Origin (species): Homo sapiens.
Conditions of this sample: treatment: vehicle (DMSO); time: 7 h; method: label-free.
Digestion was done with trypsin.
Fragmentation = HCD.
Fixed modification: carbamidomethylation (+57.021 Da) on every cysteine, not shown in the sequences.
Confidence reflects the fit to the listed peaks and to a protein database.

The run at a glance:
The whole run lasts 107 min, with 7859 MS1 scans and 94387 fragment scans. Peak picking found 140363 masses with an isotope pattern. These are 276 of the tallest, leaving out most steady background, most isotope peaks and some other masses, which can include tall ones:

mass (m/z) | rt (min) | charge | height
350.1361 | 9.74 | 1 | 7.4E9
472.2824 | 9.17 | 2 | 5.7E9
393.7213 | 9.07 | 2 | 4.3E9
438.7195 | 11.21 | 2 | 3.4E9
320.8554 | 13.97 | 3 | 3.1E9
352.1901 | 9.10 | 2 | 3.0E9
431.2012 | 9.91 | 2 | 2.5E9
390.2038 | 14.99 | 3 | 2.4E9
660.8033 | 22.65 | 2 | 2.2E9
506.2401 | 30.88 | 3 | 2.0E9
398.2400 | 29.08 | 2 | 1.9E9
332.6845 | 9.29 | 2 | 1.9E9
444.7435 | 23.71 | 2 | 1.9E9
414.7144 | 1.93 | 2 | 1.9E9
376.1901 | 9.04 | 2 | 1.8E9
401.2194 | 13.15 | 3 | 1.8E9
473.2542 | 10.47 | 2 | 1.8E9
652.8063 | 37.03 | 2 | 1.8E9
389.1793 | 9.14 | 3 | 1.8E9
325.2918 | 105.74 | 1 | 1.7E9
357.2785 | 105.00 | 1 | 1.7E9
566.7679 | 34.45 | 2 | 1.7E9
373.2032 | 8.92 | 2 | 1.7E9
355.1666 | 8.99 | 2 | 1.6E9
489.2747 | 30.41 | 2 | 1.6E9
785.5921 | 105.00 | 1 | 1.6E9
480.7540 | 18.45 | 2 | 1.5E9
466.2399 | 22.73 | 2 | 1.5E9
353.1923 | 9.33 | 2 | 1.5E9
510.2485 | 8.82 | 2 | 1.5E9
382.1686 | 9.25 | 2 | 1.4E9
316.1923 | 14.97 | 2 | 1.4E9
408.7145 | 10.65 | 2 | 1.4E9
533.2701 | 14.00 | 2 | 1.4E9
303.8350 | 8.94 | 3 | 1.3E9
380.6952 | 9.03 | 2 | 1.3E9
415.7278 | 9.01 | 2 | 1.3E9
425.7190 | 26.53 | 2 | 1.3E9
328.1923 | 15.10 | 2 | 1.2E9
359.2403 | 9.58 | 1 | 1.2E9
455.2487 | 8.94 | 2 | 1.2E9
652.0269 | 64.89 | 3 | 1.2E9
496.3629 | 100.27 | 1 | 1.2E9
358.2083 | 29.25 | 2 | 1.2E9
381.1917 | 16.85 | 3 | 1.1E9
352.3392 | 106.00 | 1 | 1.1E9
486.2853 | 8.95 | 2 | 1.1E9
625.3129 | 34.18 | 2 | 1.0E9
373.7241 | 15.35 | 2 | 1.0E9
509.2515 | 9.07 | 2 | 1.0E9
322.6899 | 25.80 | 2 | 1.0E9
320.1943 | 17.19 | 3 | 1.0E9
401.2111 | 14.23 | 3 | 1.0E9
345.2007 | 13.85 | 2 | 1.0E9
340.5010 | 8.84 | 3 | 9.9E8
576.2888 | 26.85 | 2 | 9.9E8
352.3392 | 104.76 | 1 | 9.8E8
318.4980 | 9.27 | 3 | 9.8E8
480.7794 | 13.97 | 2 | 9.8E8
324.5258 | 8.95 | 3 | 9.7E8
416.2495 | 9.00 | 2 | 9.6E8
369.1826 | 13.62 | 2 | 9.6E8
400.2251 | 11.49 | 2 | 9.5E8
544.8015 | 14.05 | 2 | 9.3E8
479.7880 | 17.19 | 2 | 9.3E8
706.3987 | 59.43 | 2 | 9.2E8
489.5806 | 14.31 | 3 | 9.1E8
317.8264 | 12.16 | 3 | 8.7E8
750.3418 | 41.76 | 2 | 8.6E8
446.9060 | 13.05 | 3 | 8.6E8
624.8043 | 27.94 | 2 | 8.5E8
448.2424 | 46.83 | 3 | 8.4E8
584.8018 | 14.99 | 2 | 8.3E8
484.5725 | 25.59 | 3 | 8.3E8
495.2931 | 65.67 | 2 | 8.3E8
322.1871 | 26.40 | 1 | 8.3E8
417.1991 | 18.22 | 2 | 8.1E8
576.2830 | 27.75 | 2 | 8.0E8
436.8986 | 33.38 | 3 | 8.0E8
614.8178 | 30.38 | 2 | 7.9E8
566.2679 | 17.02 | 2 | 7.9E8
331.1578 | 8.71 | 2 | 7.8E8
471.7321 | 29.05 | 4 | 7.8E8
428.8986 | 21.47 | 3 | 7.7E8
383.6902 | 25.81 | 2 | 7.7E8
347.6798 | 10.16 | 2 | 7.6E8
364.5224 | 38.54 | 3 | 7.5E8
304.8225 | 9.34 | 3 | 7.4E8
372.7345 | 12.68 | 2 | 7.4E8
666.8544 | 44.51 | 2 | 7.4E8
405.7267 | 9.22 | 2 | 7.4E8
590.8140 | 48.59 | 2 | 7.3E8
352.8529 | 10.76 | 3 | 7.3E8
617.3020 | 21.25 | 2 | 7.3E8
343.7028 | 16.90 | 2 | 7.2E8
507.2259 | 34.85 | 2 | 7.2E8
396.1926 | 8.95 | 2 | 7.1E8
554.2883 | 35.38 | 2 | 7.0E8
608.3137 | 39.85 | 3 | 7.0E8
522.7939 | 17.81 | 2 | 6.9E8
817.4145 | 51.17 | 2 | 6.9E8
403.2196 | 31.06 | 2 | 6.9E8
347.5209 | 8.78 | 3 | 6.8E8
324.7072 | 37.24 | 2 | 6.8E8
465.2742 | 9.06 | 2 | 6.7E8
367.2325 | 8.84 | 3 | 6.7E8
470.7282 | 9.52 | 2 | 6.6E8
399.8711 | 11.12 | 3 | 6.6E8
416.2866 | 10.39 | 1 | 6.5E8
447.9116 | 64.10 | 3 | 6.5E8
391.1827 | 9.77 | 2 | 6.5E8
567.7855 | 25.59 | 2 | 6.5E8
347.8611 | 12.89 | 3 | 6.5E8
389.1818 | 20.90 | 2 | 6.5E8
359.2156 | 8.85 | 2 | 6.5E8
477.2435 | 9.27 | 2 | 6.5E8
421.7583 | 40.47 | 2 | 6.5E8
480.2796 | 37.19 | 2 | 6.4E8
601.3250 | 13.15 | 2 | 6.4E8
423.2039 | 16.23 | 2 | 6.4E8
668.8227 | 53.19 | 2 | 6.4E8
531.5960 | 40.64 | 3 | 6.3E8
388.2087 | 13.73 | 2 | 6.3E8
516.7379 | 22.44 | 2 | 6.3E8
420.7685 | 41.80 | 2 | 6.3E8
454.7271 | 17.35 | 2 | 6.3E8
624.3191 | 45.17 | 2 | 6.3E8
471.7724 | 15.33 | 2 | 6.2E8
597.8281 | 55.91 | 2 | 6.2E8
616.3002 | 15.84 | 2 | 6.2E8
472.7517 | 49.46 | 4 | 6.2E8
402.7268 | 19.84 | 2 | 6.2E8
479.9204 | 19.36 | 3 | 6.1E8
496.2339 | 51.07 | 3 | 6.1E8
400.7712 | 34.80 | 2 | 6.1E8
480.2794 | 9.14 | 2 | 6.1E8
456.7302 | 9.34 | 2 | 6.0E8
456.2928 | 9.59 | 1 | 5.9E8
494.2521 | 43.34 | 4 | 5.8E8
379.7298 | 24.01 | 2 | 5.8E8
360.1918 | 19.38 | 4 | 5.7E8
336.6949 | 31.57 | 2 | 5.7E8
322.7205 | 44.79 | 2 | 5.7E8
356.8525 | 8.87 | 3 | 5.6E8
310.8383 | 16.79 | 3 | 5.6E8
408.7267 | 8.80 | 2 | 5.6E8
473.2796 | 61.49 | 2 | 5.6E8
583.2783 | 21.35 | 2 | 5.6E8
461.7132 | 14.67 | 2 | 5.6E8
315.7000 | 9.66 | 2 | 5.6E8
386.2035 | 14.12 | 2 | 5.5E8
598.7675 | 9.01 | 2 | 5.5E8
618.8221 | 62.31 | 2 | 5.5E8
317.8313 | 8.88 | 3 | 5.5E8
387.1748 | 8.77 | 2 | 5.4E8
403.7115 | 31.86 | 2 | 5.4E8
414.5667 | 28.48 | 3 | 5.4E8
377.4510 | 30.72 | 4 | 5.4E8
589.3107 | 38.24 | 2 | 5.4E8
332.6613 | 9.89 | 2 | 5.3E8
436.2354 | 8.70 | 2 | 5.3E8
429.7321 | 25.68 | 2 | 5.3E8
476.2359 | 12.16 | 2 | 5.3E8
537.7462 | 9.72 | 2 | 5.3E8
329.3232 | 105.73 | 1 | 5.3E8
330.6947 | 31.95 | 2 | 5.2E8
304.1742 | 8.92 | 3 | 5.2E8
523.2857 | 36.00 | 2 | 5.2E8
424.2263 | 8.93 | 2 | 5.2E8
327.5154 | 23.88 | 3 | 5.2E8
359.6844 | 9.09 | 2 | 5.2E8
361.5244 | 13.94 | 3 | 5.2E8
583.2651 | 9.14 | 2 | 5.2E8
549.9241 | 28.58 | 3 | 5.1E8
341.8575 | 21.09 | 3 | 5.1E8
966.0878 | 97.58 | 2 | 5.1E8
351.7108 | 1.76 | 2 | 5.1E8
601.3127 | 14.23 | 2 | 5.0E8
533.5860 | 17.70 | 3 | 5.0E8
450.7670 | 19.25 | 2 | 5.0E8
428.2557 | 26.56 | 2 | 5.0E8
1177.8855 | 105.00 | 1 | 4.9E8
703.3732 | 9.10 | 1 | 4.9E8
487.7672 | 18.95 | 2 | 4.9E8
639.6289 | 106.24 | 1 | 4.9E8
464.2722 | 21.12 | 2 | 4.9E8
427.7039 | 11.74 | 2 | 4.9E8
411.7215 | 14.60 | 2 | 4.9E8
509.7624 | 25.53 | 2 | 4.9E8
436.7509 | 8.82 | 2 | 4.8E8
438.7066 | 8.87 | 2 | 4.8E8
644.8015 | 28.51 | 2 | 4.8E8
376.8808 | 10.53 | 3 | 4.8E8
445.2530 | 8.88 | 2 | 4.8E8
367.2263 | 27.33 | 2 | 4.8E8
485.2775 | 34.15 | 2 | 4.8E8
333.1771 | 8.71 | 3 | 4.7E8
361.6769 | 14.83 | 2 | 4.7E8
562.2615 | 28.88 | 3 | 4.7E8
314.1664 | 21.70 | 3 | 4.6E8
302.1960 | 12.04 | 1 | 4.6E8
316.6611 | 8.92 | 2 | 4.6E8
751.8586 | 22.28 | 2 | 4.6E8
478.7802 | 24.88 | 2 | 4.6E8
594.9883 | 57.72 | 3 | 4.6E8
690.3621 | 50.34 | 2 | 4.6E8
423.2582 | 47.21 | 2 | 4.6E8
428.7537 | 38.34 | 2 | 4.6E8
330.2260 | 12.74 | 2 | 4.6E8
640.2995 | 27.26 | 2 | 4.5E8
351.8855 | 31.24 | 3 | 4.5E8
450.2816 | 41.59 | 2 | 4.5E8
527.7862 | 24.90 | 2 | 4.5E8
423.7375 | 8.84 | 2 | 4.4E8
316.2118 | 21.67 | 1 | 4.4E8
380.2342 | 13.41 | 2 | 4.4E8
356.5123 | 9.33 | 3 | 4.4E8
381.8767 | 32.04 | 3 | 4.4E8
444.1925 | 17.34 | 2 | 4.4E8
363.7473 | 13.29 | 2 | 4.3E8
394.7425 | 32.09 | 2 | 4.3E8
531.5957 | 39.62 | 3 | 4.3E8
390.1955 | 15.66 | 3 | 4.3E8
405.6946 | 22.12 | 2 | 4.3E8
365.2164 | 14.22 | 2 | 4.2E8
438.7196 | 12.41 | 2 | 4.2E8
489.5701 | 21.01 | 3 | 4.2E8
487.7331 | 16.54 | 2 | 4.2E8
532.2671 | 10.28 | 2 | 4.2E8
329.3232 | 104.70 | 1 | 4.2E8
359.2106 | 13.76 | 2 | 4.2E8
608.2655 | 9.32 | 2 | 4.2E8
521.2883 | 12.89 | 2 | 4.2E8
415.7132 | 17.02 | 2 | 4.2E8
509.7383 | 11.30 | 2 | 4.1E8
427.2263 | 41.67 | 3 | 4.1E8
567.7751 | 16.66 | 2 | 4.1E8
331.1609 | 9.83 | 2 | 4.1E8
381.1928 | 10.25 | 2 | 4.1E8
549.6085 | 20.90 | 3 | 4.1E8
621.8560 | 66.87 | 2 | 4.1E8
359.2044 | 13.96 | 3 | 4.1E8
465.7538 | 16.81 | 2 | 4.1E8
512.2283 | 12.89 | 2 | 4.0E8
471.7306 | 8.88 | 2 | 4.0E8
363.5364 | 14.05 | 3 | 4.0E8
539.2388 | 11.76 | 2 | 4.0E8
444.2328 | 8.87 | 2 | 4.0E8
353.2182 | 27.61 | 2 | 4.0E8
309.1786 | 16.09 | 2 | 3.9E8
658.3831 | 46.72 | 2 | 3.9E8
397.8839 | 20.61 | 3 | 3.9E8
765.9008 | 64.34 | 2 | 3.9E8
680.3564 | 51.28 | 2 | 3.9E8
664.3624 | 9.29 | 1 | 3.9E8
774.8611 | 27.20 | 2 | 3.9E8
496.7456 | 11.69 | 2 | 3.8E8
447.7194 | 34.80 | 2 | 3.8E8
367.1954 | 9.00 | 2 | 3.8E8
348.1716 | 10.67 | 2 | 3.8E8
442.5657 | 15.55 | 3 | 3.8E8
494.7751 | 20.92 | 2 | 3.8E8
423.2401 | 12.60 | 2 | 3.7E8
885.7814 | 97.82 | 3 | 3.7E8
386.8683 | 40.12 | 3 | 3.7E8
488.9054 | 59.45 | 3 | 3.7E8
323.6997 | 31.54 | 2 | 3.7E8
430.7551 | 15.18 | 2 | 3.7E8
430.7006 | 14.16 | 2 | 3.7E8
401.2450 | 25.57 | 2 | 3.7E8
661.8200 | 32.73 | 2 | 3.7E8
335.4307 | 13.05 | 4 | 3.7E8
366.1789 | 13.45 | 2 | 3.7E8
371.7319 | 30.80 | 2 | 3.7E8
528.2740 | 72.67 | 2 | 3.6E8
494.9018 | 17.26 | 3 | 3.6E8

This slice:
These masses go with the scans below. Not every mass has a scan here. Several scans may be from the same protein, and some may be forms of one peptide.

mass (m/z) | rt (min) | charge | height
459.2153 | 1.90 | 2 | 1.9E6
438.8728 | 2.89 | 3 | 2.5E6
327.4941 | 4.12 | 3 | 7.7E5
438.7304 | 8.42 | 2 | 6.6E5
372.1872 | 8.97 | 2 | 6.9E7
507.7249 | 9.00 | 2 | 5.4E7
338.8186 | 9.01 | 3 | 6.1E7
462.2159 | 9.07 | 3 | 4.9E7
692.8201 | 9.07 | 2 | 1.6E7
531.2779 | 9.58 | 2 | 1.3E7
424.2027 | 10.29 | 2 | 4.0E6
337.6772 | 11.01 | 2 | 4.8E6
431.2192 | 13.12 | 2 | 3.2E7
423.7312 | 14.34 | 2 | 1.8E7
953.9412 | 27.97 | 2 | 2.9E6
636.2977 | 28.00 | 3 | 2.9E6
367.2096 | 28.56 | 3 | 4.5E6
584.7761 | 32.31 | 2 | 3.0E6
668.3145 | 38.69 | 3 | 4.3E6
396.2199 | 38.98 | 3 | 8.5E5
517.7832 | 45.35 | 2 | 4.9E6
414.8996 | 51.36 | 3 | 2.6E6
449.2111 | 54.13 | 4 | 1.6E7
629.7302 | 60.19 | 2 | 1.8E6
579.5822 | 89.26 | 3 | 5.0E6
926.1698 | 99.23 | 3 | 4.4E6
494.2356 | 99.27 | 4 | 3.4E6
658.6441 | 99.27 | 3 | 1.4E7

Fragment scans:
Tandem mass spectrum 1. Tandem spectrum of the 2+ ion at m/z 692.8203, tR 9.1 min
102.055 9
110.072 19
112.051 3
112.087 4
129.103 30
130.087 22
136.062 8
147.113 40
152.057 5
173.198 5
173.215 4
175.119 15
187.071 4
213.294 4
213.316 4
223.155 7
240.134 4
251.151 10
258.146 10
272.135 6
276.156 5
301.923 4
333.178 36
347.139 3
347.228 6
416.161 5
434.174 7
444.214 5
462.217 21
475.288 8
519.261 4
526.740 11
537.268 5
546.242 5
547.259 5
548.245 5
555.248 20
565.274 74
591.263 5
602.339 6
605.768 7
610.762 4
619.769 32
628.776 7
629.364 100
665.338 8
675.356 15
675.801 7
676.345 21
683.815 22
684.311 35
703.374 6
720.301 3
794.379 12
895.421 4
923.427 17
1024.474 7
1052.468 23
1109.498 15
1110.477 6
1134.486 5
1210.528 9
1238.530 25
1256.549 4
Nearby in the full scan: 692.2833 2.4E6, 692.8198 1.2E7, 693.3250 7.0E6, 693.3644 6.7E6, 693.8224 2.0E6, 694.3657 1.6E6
Ions assigned:
| m/z | ion |
|---|---|
| 102.06 | imm E |
| 110.07 | imm H |
| 112.09 | imm R-NH3 |
| 129.10 | y1-H2O |
| 130.09 | y1-NH3 |
| 147.11 | y1 |
| 187.07 | EG internal |
| 223.16 | a2 |
| 251.15 | b2 |
| 258.15 | y2-H2O |
| 276.16 | y2 |
| 333.18 | y3 |
| 444.21 | y4-H2O |
| 462.22 | y4 |
| 526.74 | b8^2+ |
| 546.24 | b9-H2O^2+ |
| 555.25 | b9^2+ |
| 591.26 | y5 |
| 610.76 | b10-H2O^2+ |
| 619.77 | b10^2+ |
| 665.34 | b5 |
| 683.82 | precursor-H2O^2+ |
| 684.31 | precursor-NH3^2+ |
| 720.30 | y6 |
| 794.38 | b6 |
| 923.43 | b7 |
| 1024.47 | a8 |
| 1052.47 | b8 |
| 1109.50 | b9 |
| 1134.49 | y9 |
| 1238.53 | b10 |
Candidate: HLREEEEEGEK, 99%
Protein: Coiled-coil domain-containing protein 12 (CCDC12, Q8WUD4)

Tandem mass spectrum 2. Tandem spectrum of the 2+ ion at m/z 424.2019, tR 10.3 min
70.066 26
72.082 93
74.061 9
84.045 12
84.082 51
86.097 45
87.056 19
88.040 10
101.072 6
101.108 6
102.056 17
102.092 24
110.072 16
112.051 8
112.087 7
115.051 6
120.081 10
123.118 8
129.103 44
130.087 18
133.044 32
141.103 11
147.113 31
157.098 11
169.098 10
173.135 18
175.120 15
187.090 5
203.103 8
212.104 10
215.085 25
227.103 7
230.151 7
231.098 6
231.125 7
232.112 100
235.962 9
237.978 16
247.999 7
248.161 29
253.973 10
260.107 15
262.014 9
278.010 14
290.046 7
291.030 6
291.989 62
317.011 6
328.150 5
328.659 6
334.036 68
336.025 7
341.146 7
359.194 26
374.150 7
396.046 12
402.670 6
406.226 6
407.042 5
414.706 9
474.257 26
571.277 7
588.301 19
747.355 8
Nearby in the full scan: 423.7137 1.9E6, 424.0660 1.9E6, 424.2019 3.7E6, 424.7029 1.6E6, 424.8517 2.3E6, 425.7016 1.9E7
Ions assigned:
| m/z | ion |
|---|---|
| 70.07 | imm P |
| 72.08 | imm V |
| 74.06 | imm T |
| 84.05 | imm E-H2O |
| 84.08 | imm K-NH3 |
| 87.06 | imm N |
| 101.11 | imm K |
| 102.06 | imm E |
| 129.10 | y1-H2O |
| 130.09 | y1-NH3 |
| 133.04 | a1 |
| 147.11 | y1 |
| 230.15 | y2-H2O |
| 232.11 | a2 |
| 248.16 | y2 |
| 260.11 | b2 |
| 328.15 | PET internal |
| 341.15 | NPE internal |
| 359.19 | y3-H2O |
| 374.15 | b3 |
| 474.26 | y4 |
| 571.28 | y5-NH3 |
| 588.30 | y5 |
Candidate: CVNPETK, 98%
Protein: Ribosome maturation protein SBDS (SBDS, Q9Y3A5)

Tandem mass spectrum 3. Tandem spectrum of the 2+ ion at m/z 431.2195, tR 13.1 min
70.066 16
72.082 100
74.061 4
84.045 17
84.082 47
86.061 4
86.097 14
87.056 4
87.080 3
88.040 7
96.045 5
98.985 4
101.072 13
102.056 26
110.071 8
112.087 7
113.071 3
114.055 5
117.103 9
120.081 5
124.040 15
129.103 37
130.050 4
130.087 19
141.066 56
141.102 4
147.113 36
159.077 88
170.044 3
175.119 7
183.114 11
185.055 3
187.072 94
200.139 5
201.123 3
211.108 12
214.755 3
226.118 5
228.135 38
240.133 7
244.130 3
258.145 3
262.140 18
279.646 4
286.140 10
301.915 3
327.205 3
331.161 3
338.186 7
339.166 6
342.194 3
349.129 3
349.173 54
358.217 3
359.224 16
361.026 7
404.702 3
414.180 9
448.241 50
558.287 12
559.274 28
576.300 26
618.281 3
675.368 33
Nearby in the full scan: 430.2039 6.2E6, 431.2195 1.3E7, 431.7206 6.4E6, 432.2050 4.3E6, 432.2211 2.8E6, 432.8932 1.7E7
Ions assigned:
| m/z | ion |
|---|---|
| 72.08 | imm V |
| 84.05 | imm E-H2O |
| 84.08 | imm K-NH3 |
| 88.04 | imm D |
| 101.07 | imm Q |
| 102.06 | imm E |
| 129.10 | y1-H2O |
| 130.09 | y1-NH3 |
| 147.11 | y1 |
| 159.08 | a2 |
| 187.07 | b2 |
| 200.14 | VQ-CO internal |
| 228.14 | VQ internal |
| 244.13 | y2-H2O |
| 258.15 | a3 |
| 262.14 | y2 |
| 279.65 | y5-H2O^2+ |
| 286.14 | b3 |
| 327.21 | VQV internal |
| 331.16 | y3-H2O |
| 338.19 | y6^2+ |
| 349.17 | y3 |
| 448.24 | y4 |
| 558.29 | y5-H2O |
| 559.27 | y5-NH3 |
| 576.30 | y5 |
| 675.37 | y6 |
Candidate: GEVQVSDK, 99%
Protein: Ribosome maturation protein SBDS (SBDS, Q9Y3A5)

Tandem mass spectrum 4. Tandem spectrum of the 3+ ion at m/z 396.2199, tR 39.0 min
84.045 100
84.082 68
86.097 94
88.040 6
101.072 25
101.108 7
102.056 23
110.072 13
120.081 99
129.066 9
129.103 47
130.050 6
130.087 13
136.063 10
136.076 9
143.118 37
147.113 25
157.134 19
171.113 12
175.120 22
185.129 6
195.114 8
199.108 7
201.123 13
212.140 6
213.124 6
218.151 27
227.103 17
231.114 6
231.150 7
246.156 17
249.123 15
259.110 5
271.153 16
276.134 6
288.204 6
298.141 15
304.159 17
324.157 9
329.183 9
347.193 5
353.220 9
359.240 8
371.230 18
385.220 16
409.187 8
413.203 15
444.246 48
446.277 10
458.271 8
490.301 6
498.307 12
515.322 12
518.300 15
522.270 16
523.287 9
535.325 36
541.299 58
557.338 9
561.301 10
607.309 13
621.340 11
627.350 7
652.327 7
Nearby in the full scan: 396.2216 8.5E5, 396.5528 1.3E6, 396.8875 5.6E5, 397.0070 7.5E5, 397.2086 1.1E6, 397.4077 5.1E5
Ions assigned:
| m/z | ion |
|---|---|
| 84.05 | imm E-H2O |
| 84.08 | imm K-NH3 |
| 86.10 | imm L/I |
| 101.07 | imm Q |
| 101.11 | a1 |
| 102.06 | imm E |
| 120.08 | imm F |
| 129.10 | y1-H2O |
| 130.09 | y1-NH3 |
| 147.11 | y1 |
| 201.12 | y2-NH3 |
| 218.15 | y2 |
| 271.15 | y5^2+ |
| 298.14 | PEA internal |
| 324.16 | PPE internal |
| 329.18 | y3-H2O |
| 347.19 | y3 |
| 353.22 | b3-H2O |
| 371.23 | b3 |
| 444.25 | y4 |
| 490.30 | a4 |
| 518.30 | b4 |
| 523.29 | y5-H2O |
| 541.30 | y5 |
| 652.33 | y6-NH3 |
Candidate: KIEFQPPEAK, 99%
Protein: (E3-independent) E2 ubiquitin-conjugating enzyme (UBE2O, Q9C0C9)

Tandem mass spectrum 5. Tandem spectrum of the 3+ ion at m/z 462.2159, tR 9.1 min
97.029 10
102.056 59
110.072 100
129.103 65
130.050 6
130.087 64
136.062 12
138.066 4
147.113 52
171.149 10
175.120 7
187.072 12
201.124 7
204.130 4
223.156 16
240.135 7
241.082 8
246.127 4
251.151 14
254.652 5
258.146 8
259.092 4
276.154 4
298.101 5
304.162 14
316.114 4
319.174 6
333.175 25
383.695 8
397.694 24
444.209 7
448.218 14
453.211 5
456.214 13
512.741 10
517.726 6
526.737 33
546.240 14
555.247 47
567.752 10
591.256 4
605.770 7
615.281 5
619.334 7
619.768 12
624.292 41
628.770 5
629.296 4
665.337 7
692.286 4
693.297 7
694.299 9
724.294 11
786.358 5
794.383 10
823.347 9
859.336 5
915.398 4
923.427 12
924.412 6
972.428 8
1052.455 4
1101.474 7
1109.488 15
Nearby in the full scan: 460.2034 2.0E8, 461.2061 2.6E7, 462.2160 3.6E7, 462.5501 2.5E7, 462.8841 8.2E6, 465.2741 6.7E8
Same neutral mass as scan 1, in a different charge state and at about the same time. Recurring here: that scan's b7, b8^2+, b9, b9^2+, b10^2+, y1, y2 and y3.
Ions assigned:
| m/z | ion |
|---|---|
| 102.06 | imm E |
| 110.07 | imm H |
| 129.10 | y1-H2O |
| 130.09 | y1-NH3 |
| 147.11 | y1 |
| 187.07 | EG internal |
| 204.13 | b3^2+ |
| 223.16 | a2 |
| 241.08 | EE-H2O internal |
| 251.15 | b2 |
| 258.15 | y2-H2O |
| 259.09 | EE internal |
| 276.15 | y2 |
| 298.10 | EEG-H2O internal |
| 316.11 | EEG internal |
| 333.18 | y3 |
| 397.69 | b6^2+ |
| 444.21 | y4-H2O |
| 453.21 | b7-H2O^2+ |
| 456.21 | precursor-H2O^3+ |
| 517.73 | b8-H2O^2+ |
| 526.74 | b8^2+ |
| 546.24 | b9-H2O^2+ |
| 555.25 | b9^2+ |
| 567.75 | y9^2+ |
| 615.28 | y10-H2O^2+ |
| 619.77 | b10^2+ |
| 624.29 | y10^2+ |
| 665.34 | b5 |
| 794.38 | b6 |
| 923.43 | b7 |
| 1109.49 | b9 |
Candidate: HLREEEEEGEK, 99%
Protein: Coiled-coil domain-containing protein 12 (CCDC12, Q8WUD4)

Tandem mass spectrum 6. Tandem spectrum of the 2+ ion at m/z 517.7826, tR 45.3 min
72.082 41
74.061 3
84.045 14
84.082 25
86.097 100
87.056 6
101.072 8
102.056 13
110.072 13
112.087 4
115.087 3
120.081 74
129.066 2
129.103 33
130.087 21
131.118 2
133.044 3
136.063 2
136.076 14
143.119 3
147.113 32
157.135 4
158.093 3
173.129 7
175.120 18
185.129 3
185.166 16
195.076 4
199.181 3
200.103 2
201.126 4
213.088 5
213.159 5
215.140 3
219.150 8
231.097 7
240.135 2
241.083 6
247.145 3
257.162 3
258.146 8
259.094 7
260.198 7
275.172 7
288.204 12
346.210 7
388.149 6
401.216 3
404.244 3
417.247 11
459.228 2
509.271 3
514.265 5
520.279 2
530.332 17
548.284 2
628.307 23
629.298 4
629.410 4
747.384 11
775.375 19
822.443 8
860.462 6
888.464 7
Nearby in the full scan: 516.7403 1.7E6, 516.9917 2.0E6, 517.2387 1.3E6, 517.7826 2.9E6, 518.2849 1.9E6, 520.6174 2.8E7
Ions assigned:
| m/z | ion |
|---|---|
| 72.08 | imm V |
| 84.05 | imm E-H2O |
| 84.08 | imm K-NH3 |
| 86.10 | imm L/I |
| 101.07 | imm Q |
| 102.06 | a1 |
| 120.08 | imm F |
| 129.10 | y1-H2O |
| 130.09 | y1-NH3 |
| 147.11 | y1 |
| 157.14 | LA-CO internal |
| 185.13 | LA internal |
| 185.17 | VL-CO internal |
| 200.10 | AQ internal |
| 213.16 | VL internal |
| 219.15 | FV-CO internal |
| 231.10 | a2 |
| 241.08 | b2-H2O |
| 247.15 | FV internal |
| 257.16 | y2-H2O |
| 258.15 | y2-NH3 |
| 259.09 | b2 |
| 275.17 | y2 |
| 346.21 | y3 |
| 388.15 | b3-H2O |
| 417.25 | y4 |
| 509.27 | precursor-NH3^2+ |
| 530.33 | y5 |
Candidate: EEFVLAAQK, 90%
Likely co-fragmented peptide: RDLENFLK (2+, m/z 517.79): y2 260.20, b4 514.27, b5 628.31, b6 775.38, b7 888.46

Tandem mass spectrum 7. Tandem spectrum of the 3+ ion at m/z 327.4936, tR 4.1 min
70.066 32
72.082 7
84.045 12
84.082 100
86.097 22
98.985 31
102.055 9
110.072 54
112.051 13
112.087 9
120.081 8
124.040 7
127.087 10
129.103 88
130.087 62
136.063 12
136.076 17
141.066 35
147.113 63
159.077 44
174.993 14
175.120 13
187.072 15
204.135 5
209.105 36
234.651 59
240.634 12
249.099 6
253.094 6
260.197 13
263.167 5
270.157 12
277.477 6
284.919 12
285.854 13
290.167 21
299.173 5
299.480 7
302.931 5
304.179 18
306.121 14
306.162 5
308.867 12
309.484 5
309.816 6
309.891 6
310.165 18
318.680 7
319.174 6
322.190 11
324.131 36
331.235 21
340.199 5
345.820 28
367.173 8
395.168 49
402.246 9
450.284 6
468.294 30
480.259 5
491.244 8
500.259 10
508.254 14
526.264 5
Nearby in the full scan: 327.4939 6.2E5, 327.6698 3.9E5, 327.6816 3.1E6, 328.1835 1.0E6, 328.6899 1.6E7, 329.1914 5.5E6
Ions assigned: no assignments
Candidate: none found

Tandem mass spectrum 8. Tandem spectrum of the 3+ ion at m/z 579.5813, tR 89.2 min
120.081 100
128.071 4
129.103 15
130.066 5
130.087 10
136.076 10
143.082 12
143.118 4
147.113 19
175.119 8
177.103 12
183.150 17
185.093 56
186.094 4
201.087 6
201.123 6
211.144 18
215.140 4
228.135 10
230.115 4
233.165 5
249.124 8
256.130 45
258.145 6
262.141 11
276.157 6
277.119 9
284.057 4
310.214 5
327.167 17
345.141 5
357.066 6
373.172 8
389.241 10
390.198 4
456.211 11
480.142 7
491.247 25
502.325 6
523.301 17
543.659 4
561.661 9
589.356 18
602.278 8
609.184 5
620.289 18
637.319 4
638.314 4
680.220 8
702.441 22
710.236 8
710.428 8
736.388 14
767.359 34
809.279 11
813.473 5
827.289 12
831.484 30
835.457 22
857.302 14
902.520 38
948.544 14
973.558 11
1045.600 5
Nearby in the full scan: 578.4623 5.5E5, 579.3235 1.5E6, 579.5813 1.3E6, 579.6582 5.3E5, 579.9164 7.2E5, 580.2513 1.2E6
Ions assigned:
| m/z | ion |
|---|---|
| 120.08 | imm F |
| 129.10 | y1-H2O |
| 130.09 | y1-NH3 |
| 143.08 | b2 |
| 147.11 | y1 |
| 262.14 | y2 |
| 345.14 | TQD internal |
| 373.17 | y3-NH3 |
| 390.20 | y3 |
| 491.25 | y4 |
| 602.28 | y5-H2O |
| 620.29 | y5 |
| 710.24 | b7 |
| 767.36 | y6 |
| 857.30 | b8 |
Candidate: AANSLEAFIFETQDK and an iron(III) ion in place of three protons (+52.911 Da), position not fixed by the fragments, 90%
Protein: Hypoxia up-regulated protein 1 (HYOU1, Q9Y4L1)

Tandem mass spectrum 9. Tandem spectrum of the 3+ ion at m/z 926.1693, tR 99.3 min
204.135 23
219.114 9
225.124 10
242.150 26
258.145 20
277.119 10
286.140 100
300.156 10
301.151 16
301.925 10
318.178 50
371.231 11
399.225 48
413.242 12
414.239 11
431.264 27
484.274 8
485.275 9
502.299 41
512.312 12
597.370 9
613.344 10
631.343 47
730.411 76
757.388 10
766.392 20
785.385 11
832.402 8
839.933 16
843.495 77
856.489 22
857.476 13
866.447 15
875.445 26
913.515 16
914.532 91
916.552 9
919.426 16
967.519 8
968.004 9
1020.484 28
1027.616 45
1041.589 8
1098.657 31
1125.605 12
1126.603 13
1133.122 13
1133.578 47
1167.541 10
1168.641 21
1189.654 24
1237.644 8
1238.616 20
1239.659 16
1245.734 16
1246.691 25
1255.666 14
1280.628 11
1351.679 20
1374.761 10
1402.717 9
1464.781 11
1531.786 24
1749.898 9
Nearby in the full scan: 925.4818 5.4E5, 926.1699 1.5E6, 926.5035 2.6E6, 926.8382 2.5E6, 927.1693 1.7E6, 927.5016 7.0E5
Ions assigned:
| m/z | ion |
|---|---|
| 204.14 | y2 |
| 219.11 | FA internal |
| 258.15 | a3 |
| 277.12 | FE internal |
| 286.14 | b3 |
| 300.16 | VEA internal |
| 301.15 | y3-NH3 |
| 318.18 | y3 |
| 371.23 | a4 |
| 399.23 | b4 |
| 413.24 | y8-H2O^2+ |
| 414.24 | y4-NH3 |
| 431.26 | y4 |
| 485.28 | y5-NH3 |
| 502.30 | y5 |
| 512.31 | b5 |
| 631.34 | y6 |
| 730.41 | y7 |
| 757.39 | b15-H2O^2+ |
| 766.39 | b15^2+ |
| 839.93 | b16^2+ |
| 843.50 | y8 |
| 856.49 | b8 |
| 866.45 | b17-H2O^2+ |
| 875.45 | b17^2+ |
| 913.52 | b9 |
| 914.53 | y9 |
| 967.52 | b19^2+ |
| 1027.62 | y10 |
| 1098.66 | y11 |
| 1168.64 | b12 |
| 1189.65 | y23^2+ |
| 1237.64 | b13-H2O |
| 1245.73 | y12 |
| 1255.67 | b13 |
| 1374.76 | y13 |
| 1531.79 | b15 |
| 1749.90 | b17 |
Candidate: DGLILTSRGPGTSFEFALAIVEALNGK, 99%
Protein: Parkinson disease protein 7 (PARK7, Q99497)

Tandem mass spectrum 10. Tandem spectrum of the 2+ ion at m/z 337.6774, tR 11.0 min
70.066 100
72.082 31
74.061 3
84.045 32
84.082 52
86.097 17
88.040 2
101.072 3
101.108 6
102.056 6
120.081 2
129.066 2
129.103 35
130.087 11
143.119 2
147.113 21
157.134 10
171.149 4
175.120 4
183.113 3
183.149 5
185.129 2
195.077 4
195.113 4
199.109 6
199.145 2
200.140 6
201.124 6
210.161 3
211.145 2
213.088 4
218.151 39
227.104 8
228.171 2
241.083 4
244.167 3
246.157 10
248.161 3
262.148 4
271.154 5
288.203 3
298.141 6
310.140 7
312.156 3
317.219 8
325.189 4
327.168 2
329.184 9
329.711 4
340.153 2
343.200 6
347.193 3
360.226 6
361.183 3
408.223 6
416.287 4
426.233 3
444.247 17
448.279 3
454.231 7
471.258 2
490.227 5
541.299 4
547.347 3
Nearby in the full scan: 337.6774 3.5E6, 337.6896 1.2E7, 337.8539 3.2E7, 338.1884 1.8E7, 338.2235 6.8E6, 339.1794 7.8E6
Ions assigned: no assignments
Candidate: unassigned
Some peaks fit a peptide that may have been co-isolated: KVDQPPEAK (3+, m/z 337.85): y1 147.11, y2 218.15, b2 228.17, b3 343.20, y3 347.19, y4 444.25, b4 471.26, y5 541.30

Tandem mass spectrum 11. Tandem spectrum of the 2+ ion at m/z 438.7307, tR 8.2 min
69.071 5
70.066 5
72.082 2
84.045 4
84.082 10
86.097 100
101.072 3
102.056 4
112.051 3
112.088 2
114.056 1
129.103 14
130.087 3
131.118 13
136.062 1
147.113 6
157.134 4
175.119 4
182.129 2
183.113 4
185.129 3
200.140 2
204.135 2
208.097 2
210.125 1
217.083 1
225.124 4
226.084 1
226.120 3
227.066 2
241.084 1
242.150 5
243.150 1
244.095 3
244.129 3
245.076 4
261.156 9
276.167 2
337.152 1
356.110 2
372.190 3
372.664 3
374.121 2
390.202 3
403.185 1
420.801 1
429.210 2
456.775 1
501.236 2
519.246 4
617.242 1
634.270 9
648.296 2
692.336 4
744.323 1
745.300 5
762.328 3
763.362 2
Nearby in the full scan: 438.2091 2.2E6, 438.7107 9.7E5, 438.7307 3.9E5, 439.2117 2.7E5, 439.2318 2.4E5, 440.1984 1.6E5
Ions assigned:
| m/z | ion |
|---|---|
| 84.05 | imm Q-NH3 |
| 86.10 | imm L/I |
| 101.07 | imm Q |
| 112.09 | imm R-NH3 |
| 157.13 | a2 |
| 175.12 | y1 |
| 185.13 | b2 |
| 390.20 | y3 |
| 692.34 | y6 |
| 763.36 | y7 |
Candidate: IASNTQSR, 90%
Protein: Chitinase-3-like protein 1 (CHI3L1, P36222)

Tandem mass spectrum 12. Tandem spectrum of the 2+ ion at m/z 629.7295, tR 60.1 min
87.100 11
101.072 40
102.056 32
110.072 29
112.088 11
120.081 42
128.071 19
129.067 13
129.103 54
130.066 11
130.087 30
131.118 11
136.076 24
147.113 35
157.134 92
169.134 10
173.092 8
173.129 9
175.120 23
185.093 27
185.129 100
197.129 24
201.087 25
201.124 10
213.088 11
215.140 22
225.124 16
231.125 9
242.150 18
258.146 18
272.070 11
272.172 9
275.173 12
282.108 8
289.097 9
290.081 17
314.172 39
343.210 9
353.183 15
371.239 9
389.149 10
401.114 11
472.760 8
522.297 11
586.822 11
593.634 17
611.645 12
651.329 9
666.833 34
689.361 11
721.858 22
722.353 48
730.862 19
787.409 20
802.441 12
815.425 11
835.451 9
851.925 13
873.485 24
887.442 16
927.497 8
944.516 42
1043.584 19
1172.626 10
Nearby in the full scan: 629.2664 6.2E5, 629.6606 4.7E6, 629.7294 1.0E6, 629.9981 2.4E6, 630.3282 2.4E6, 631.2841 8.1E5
Ions assigned: no assignments
Candidate: no reliable match
Some peaks fit a peptide that may have been co-isolated: LAELQCEVAALREEQK (3+, m/z 629.66): y1 147.11, b2 185.13, y2 275.17, b3 314.17, y5 689.36, y6 802.44, y7 873.49, y8 944.52, y9 1043.58, y10 1172.63

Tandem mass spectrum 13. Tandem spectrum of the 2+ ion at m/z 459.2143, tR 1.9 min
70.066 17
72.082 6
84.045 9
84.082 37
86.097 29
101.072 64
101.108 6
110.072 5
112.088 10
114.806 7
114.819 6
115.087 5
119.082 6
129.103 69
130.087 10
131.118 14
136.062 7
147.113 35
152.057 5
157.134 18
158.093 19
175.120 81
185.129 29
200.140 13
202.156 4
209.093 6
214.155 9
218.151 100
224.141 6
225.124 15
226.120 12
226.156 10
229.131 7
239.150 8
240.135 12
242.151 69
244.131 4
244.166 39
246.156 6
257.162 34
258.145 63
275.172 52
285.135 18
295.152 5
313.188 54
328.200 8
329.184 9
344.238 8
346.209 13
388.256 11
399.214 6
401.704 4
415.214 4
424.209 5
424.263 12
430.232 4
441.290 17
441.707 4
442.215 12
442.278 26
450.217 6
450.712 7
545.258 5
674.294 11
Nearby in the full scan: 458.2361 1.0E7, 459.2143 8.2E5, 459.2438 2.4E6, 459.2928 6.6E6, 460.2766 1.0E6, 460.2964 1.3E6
Ions assigned:
| m/z | ion |
|---|---|
| 70.07 | imm P |
| 84.05 | imm E-H2O |
| 84.08 | imm K-NH3 |
| 101.11 | imm K |
| 129.10 | y1-H2O |
| 130.09 | y1-NH3 |
| 147.11 | y1 |
| 226.12 | b2-H2O |
| 226.16 | y2-H2O |
| 244.13 | b2 |
| 244.17 | y2 |
| 401.70 | y7^2+ |
| 430.23 | y4 |
| 545.26 | y5 |
Candidate: DKEDGEPK, 90%
Protein: Coiled-coil domain-containing protein 12 (CCDC12, Q8WUD4)

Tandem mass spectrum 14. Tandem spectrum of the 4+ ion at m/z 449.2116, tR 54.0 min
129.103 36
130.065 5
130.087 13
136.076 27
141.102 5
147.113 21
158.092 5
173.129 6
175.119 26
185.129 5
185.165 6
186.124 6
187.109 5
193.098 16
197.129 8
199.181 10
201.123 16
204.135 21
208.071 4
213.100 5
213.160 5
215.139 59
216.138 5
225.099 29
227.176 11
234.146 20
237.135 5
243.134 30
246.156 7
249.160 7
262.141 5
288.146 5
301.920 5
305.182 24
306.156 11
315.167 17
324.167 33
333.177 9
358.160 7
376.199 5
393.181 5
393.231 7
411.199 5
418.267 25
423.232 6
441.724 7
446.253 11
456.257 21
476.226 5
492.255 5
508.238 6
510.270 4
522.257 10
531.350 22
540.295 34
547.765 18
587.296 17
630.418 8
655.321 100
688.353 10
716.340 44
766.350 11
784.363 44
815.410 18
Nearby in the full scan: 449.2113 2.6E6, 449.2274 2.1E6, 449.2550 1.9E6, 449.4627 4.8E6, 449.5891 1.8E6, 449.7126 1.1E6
Ions assigned: no assignments
Candidate: no reliable match
Some peaks fit a peptide that may have been co-isolated: VRAEMEVLLASK (3+, m/z 449.26): y1 147.11, y2 234.15, y3 305.18, y4 418.27, b4 456.26, y5 531.35, b5 587.30, y6 630.42, b6 716.34, b7 815.41

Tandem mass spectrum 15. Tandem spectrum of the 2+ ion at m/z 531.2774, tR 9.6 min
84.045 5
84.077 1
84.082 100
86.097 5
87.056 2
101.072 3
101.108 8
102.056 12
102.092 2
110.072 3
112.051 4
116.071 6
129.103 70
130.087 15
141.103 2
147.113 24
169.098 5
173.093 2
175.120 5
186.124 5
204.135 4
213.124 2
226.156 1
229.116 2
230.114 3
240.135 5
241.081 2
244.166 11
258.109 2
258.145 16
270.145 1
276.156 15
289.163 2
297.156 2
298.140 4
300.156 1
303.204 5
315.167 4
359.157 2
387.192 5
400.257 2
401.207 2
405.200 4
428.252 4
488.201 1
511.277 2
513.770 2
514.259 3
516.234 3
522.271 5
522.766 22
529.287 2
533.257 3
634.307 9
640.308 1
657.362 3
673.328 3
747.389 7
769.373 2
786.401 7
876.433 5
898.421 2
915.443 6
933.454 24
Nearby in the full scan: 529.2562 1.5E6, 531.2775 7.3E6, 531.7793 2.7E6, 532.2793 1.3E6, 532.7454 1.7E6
Ions assigned:
| m/z | ion |
|---|---|
| 84.05 | imm E-H2O |
| 84.08 | imm K-NH3 |
| 86.10 | imm L/I |
| 101.07 | imm Q |
| 101.11 | a1 |
| 102.06 | imm E |
| 129.10 | y1-H2O |
| 130.09 | y1-NH3 |
| 147.11 | y1 |
| 169.10 | b2-NH3 |
| 186.12 | b2 |
| 230.11 | TQ internal |
| 258.11 | QE internal |
| 258.15 | y2-H2O |
| 276.16 | y2 |
| 297.16 | b3-H2O |
| 298.14 | b3-NH3 |
| 300.16 | GEL internal |
| 315.17 | b3 |
| 359.16 | TQE internal |
| 387.19 | y3-H2O |
| 400.26 | a4 |
| 401.21 | GELT internal |
| 405.20 | y3 |
| 428.25 | b4 |
| 488.20 | TQEE internal |
| 516.23 | y4-NH3 |
| 522.27 | precursor-H2O^2+ |
| 522.77 | precursor-NH3^2+ |
| 533.26 | y4 |
| 634.31 | y5 |
| 657.36 | b6 |
| 747.39 | y6 |
| 769.37 | b7-NH3 |
| 786.40 | b7 |
| 876.43 | y7 |
| 898.42 | b8-NH3 |
| 915.44 | b8 |
| 933.45 | y8 |
Candidate: KGELTQEEK, 99%
Protein: Ankyrin repeat and MYND domain-containing protein 2 (ANKMY2, Q8IV38)

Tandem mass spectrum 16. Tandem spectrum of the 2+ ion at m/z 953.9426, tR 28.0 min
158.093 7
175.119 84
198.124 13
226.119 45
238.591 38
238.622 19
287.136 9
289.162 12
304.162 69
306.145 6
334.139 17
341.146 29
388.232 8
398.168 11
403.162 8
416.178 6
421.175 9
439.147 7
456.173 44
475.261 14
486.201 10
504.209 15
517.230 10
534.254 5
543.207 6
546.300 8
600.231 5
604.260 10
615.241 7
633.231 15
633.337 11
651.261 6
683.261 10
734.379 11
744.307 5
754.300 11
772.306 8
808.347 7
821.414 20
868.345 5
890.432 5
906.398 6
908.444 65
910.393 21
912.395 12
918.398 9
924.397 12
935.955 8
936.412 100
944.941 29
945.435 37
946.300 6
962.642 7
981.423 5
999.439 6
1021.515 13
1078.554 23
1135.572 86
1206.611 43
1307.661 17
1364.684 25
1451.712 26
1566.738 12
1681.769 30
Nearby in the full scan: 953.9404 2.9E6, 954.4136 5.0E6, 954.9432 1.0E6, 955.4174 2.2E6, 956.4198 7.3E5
Ions assigned:
| m/z | ion |
|---|---|
| 158.09 | y1-NH3 |
| 175.12 | y1 |
| 198.12 | a2 |
| 226.12 | b2 |
| 287.14 | GTAG internal |
| 289.16 | y2 |
| 341.15 | b3 |
| 388.23 | y3 |
| 439.15 | b4-NH3 |
| 456.17 | b4 |
| 475.26 | y4 |
| 543.21 | b5 |
| 546.30 | y5 |
| 600.23 | b6 |
| 633.34 | y6 |
| 683.26 | b7-H2O |
| 734.38 | y7 |
| 754.30 | b8-H2O |
| 772.31 | b8 |
| 821.41 | y8 |
| 868.35 | b10-H2O |
| 890.43 | y9-H2O |
| 908.44 | y9 |
| 944.94 | precursor-H2O^2+ |
| 945.44 | precursor-NH3^2+ |
| 981.42 | b11-H2O |
| 999.44 | b11 |
| 1078.55 | y11 |
| 1135.57 | y12 |
| 1206.61 | y13 |
| 1307.66 | y14 |
| 1364.68 | y15 |
| 1451.71 | y16 |
| 1566.74 | y17 |
| 1681.77 | y18 |
Candidate: PQDDSGTAGGISSTSASVNR, 99%
Protein: E3 ubiquitin-protein ligase UBR4 (UBR4, Q5T4S7)

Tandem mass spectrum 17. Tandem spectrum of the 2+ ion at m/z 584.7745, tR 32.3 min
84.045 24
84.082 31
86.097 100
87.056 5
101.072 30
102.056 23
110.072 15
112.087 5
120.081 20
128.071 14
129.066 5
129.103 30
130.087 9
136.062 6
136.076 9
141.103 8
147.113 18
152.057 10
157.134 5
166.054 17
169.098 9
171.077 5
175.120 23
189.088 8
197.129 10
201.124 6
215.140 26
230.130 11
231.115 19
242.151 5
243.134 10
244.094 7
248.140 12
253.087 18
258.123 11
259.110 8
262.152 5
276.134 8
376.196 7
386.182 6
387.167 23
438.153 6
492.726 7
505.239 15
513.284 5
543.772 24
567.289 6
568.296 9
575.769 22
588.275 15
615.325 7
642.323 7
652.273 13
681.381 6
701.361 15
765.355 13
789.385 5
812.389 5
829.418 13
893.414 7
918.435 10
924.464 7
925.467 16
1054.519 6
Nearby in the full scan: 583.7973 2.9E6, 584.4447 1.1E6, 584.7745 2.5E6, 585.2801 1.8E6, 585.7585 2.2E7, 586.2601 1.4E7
Ions assigned:
| m/z | ion |
|---|---|
| 84.05 | imm E-H2O |
| 86.10 | imm L/I |
| 87.06 | imm N |
| 101.07 | a1 |
| 102.06 | imm E |
| 112.09 | imm R-NH3 |
| 120.08 | imm F |
| 175.12 | y1 |
| 248.14 | a2 |
| 258.12 | b2-H2O |
| 259.11 | b2-NH3 |
| 262.15 | y2 |
| 276.13 | b2 |
| 376.20 | y3 |
| 386.18 | b3-H2O |
| 387.17 | b3-NH3 |
| 505.24 | y4 |
| 575.77 | precursor-H2O^2+ |
| 588.28 | y5-CH4SO |
| 652.27 | y5 |
| 701.36 | y6-CH4SO |
| 765.36 | y6 |
| 829.42 | y7-CH4SO |
| 893.41 | y7 |
Candidate: QFQLM(ox)ENSR, 99%
Protein: PALM2-AKAP2 fusion protein (PALM2AKAP2, Q9Y2D5)

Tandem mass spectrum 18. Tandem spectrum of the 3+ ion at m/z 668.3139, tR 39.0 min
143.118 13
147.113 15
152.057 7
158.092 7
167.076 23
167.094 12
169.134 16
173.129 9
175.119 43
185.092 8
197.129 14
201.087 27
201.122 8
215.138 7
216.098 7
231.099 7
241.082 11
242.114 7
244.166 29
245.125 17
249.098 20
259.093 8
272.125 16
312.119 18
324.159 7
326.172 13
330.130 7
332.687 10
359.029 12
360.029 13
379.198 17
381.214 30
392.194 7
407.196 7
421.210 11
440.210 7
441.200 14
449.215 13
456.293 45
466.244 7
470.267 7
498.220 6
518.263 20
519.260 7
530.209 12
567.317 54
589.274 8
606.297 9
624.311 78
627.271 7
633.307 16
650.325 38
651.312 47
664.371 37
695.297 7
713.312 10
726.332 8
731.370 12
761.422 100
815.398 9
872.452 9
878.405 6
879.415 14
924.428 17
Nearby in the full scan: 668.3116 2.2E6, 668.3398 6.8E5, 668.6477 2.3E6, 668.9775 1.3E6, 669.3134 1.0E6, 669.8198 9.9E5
Ions assigned:
| m/z | ion |
|---|---|
| 147.11 | y1 |
| 231.10 | a2 |
| 241.08 | b2-H2O |
| 244.17 | y2 |
| 259.09 | b2 |
| 272.13 | AEA internal |
| 312.12 | b3-H2O |
| 324.16 | PPE internal |
| 326.17 | PVE internal |
| 330.13 | b3 |
| 332.69 | y6^2+ |
| 381.21 | y7^2+ |
| 421.21 | PPPE internal |
| 441.20 | PVED internal |
| 470.27 | y4 |
| 498.22 | PVEDG internal |
| 518.26 | PPPPE internal |
| 530.21 | b5 |
| 567.32 | y5 |
| 664.37 | y6 |
| 726.33 | b7 |
| 761.42 | y7 |
| 872.45 | y8-NH3 |
Candidate: EEAEAPVEDGSQPPPPEPK, 99%
Protein: Hypoxia up-regulated protein 1 (HYOU1, Q9Y4L1)

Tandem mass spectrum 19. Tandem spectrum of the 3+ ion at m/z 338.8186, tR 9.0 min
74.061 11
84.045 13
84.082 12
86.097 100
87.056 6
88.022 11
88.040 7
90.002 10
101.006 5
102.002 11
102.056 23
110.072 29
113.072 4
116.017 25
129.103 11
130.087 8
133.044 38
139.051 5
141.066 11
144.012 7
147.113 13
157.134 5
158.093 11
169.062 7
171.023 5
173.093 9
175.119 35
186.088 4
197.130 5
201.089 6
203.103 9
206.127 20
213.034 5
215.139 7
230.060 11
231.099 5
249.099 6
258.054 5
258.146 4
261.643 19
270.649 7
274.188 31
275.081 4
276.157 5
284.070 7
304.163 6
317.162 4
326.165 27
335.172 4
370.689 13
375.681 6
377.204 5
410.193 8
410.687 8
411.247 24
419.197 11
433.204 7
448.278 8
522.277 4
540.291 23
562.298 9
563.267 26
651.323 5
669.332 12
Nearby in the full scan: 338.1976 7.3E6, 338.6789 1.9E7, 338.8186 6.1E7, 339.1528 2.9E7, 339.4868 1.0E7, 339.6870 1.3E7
Ions assigned:
| m/z | ion |
|---|---|
| 84.05 | imm E-H2O |
| 87.06 | imm N |
| 102.06 | imm E |
| 110.07 | imm H |
| 133.04 | a1 |
| 158.09 | y1-NH3 |
| 173.09 | AE-CO internal |
| 175.12 | y1 |
| 186.09 | NA internal |
| 201.09 | AE internal |
| 206.13 | y3^2+ |
| 258.05 | b2-NH3 |
| 261.64 | y4-H2O^2+ |
| 270.65 | y4^2+ |
| 274.19 | y2 |
| 275.08 | b2 |
| 326.17 | y5-H2O^2+ |
| 335.17 | y5^2+ |
| 370.69 | y6^2+ |
| 411.25 | y3 |
| 419.20 | y7-NH3^2+ |
| 522.28 | y4-H2O |
| 540.29 | y4 |
| 651.32 | y5-H2O |
| 669.33 | y5 |
Candidate: CNAEEHVR, 99%
Protein: Lysosome-associated membrane glycoprotein 1 (LAMP1, P11279)

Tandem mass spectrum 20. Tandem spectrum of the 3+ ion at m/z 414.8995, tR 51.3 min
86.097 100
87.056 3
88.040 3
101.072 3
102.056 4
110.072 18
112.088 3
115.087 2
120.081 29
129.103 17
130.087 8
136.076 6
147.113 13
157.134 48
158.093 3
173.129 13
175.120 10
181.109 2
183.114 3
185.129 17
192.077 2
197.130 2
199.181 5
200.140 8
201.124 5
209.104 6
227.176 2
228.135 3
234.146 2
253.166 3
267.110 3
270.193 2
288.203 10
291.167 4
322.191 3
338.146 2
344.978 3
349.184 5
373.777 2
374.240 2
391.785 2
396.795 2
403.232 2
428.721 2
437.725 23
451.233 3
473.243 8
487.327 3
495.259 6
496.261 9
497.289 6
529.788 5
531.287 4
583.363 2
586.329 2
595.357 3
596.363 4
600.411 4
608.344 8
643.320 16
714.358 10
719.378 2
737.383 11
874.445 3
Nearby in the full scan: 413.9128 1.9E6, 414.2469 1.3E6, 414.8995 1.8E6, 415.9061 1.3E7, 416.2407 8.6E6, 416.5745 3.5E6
Ions assigned:
| m/z | ion |
|---|---|
| 86.10 | imm L/I |
| 102.06 | imm E |
| 110.07 | imm H |
| 120.08 | imm F |
| 129.10 | y1-H2O |
| 130.09 | y1-NH3 |
| 147.11 | y1 |
| 157.13 | a2 |
| 181.11 | AH-CO internal |
| 185.13 | b2 |
| 199.18 | LL-CO internal |
| 209.10 | AH internal |
| 227.18 | LL internal |
| 234.15 | y2 |
| 267.11 | HE internal |
| 291.17 | y3 |
| 338.15 | AHE internal |
| 403.23 | b8^2+ |
| 428.72 | y8-H2O^2+ |
| 437.73 | y8^2+ |
| 451.23 | LAHE internal |
| 473.24 | y9^2+ |
| 495.26 | y5 |
| 529.79 | y10^2+ |
| 586.33 | y11^2+ |
| 608.34 | y6 |
| 719.38 | y7-H2O |
| 737.38 | y7 |
| 874.45 | y8 |
Candidate: ALLAHEIGFGSK, 99%
Protein: Parkinson disease protein 7 (PARK7, Q99497)

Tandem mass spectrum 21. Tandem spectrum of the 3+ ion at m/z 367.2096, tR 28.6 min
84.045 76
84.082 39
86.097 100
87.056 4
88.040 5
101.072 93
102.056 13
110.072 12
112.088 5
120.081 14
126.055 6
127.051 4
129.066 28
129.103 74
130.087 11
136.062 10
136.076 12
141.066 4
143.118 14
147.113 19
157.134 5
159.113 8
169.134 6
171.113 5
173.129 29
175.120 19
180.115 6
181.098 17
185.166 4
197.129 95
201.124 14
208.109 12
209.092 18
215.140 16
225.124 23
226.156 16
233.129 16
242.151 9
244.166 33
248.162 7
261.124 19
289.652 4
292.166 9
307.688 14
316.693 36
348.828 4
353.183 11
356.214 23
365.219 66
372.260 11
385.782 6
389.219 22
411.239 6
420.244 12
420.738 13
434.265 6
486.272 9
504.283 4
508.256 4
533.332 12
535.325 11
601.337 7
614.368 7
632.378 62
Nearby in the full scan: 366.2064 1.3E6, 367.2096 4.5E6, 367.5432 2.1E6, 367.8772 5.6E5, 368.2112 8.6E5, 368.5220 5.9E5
Ions assigned:
| m/z | ion |
|---|---|
| 84.05 | imm E-H2O |
| 84.08 | imm K-NH3 |
| 86.10 | imm L/I |
| 101.07 | imm Q |
| 102.06 | a1 |
| 129.10 | y1-H2O |
| 130.09 | y1-NH3 |
| 136.08 | imm Y |
| 147.11 | y1 |
| 215.14 | a2 |
| 225.12 | b2-H2O |
| 226.16 | y2-H2O |
| 244.17 | y2 |
| 316.69 | y5^2+ |
| 353.18 | b3-H2O |
| 365.22 | y6^2+ |
| 372.26 | y3 |
| 389.22 | PYK internal |
| 420.74 | y7-NH3^2+ |
| 486.27 | PPYK internal |
| 535.33 | y4 |
| 632.38 | y5 |
Candidate: EIQPPYKPK, 90%

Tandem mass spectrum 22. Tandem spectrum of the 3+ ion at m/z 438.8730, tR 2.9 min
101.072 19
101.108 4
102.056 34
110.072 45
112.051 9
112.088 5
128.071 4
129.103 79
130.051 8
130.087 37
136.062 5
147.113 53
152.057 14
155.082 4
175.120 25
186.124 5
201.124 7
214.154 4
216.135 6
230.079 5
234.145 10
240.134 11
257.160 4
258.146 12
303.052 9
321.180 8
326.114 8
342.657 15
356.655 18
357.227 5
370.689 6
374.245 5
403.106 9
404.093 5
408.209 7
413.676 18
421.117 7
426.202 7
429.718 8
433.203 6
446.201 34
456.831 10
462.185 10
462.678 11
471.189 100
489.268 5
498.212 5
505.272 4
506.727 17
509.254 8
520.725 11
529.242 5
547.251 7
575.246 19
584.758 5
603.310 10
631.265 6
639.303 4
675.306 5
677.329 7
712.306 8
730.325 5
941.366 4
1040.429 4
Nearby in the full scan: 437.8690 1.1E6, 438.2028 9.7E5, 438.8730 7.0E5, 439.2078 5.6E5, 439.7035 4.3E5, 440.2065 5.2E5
Ions assigned:
| m/z | ion |
|---|---|
| 101.07 | imm Q |
| 101.11 | imm K |
| 102.06 | imm E |
| 110.07 | imm H |
| 112.09 | imm R-NH3 |
| 129.10 | y1-H2O |
| 130.09 | y1-NH3 |
| 147.11 | y1 |
| 230.08 | ND internal |
| 257.16 | y2-H2O |
| 258.15 | y2-NH3 |
| 356.66 | b6^2+ |
| 370.69 | y6^2+ |
| 374.25 | y3 |
| 413.68 | b7^2+ |
| 426.20 | y7-H2O^2+ |
| 433.20 | precursor-NH3^3+ |
| 446.20 | b4 |
| 462.19 | b8-H2O^2+ |
| 462.68 | b8-NH3^2+ |
| 471.19 | b8^2+ |
| 489.27 | y4 |
| 520.73 | b9^2+ |
| 547.25 | a5 |
| 575.25 | b5 |
| 584.76 | b10^2+ |
| 603.31 | y5 |
| 712.31 | b6 |
| 941.37 | b8 |
| 1040.43 | b9 |
Candidate: SRSDEHNDVQK, 99%
Protein: Utrophin (UTRN, P46939)

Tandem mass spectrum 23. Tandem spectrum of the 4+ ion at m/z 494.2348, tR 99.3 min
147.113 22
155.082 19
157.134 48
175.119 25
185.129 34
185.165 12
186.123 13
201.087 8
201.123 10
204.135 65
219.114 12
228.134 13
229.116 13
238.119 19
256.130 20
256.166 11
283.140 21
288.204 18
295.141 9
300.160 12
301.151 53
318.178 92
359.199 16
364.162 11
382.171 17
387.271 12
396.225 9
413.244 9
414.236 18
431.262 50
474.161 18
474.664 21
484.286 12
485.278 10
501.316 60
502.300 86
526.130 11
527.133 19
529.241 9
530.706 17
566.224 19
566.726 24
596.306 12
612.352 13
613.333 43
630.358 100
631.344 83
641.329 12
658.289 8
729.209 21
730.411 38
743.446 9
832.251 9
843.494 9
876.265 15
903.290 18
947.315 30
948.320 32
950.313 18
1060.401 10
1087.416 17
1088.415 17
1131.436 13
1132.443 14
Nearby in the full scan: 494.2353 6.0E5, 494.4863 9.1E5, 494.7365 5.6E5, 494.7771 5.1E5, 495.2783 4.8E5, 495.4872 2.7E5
Against scan 9, this peptide measures about 802.58 Da lighter. The peaks in common include scan 9's y2, y3, y4, y5, y6, y7 and y8. Shifted by that mass: that scan's b15 to 729.21 (b7 here), b17 to 947.32 (b9 here).
Ions assigned:
| m/z | ion |
|---|---|
| 147.11 | y1 |
| 155.08 | b2 |
| 157.13 | AL-CO internal |
| 185.13 | AL internal |
| 186.12 | y2-H2O |
| 201.09 | EA internal |
| 204.14 | y2 |
| 219.11 | FA internal |
| 228.13 | LN internal |
| 238.12 | PGT-H2O internal |
| 256.13 | PGT internal |
| 256.17 | ALA internal |
| 295.14 | b4-H2O |
| 301.15 | y3-NH3 |
| 318.18 | y3 |
| 382.17 | b5-H2O |
| 413.24 | y8-H2O^2+ |
| 414.24 | y4-NH3 |
| 431.26 | y4 |
| 485.28 | y5-NH3 |
| 502.30 | y5 |
| 529.24 | b6-H2O |
| 613.33 | y6-H2O |
| 631.34 | y6 |
| 729.21 | b7 |
| 730.41 | y7 |
| 843.49 | y8 |
| 947.32 | b9 |
| 948.32 | b9 isotope |
| 1060.40 | b10 |
| 1131.44 | b11 |
| 1132.44 | b11 isotope |
Candidate: GPGTSFEFALAIVEALNGK, carrying an iron(III) ion in place of three protons (+52.911 Da) at an undetermined site, 90%
Protein: Parkinson disease protein 7 (PARK7, Q99497)

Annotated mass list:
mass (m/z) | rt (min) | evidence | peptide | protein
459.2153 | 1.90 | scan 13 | DKEDGEPK | CCDC12
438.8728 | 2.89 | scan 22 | SRSDEHNDVQK | UTRN
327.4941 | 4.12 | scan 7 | unknown | -
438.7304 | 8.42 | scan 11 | IASNTQSR | CHI3L1
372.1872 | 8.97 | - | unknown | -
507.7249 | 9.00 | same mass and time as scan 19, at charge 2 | CNAEEHVR | LAMP1
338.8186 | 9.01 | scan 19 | CNAEEHVR | LAMP1
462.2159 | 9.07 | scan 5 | HLREEEEEGEK | CCDC12
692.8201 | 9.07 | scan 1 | HLREEEEEGEK | CCDC12
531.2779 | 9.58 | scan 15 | KGELTQEEK | ANKMY2
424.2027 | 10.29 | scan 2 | CVNPETK | SBDS
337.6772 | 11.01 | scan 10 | unknown | -
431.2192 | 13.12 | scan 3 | GEVQVSDK | SBDS
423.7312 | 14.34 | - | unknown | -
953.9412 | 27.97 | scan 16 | PQDDSGTAGGISSTSASVNR | UBR4
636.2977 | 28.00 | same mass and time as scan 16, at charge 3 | PQDDSGTAGGISSTSASVNR | UBR4
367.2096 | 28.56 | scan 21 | EIQPPYKPK | -
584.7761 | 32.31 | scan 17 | QFQLM(ox)ENSR | PALM2AKAP2
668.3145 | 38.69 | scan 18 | EEAEAPVEDGSQPPPPEPK | HYOU1
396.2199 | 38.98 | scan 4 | KIEFQPPEAK | UBE2O
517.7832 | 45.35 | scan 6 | EEFVLAAQK | -
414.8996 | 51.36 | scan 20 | ALLAHEIGFGSK | PARK7
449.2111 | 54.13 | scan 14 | unknown | -
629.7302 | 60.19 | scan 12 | unknown | -
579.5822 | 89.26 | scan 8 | AANSLEAFIFETQDK, carrying an iron(III) ion in place of three protons (+52.911 Da) at an undetermined site | HYOU1
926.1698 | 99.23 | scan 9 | DGLILTSRGPGTSFEFALAIVEALNGK | PARK7
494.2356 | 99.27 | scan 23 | GPGTSFEFALAIVEALNGK plus an iron(III) ion in place of three protons (+52.911 Da), site not determined | PARK7
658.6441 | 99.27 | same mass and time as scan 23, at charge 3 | GPGTSFEFALAIVEALNGK, carrying an iron(III) ion in place of three protons (+52.911 Da) at an undetermined site | PARK7

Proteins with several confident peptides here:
- Scans 1, 5 and 13: 2 peptides of Coiled-coil domain-containing protein 12 (CCDC12, Q8WUD4). These scans cover residues 33-40 and 43-53 of its 166 residues.
- Scans 2 and 3: 2 peptides of Ribosome maturation protein SBDS (SBDS, Q9Y3A5). These scans cover residues 91-98 and 119-125 of its 250 residues.
- Scans 8 and 18: 2 peptides of Hypoxia up-regulated protein 1 (HYOU1, Q9Y4L1). These scans cover residues 624-642 and 739-753 of its 999 residues.
- Scans 9, 20 and 23: 3 peptides of Parkinson disease protein 7 (PARK7, Q99497). These scans cover residues 111-122 and 149-175 of its 189 residues.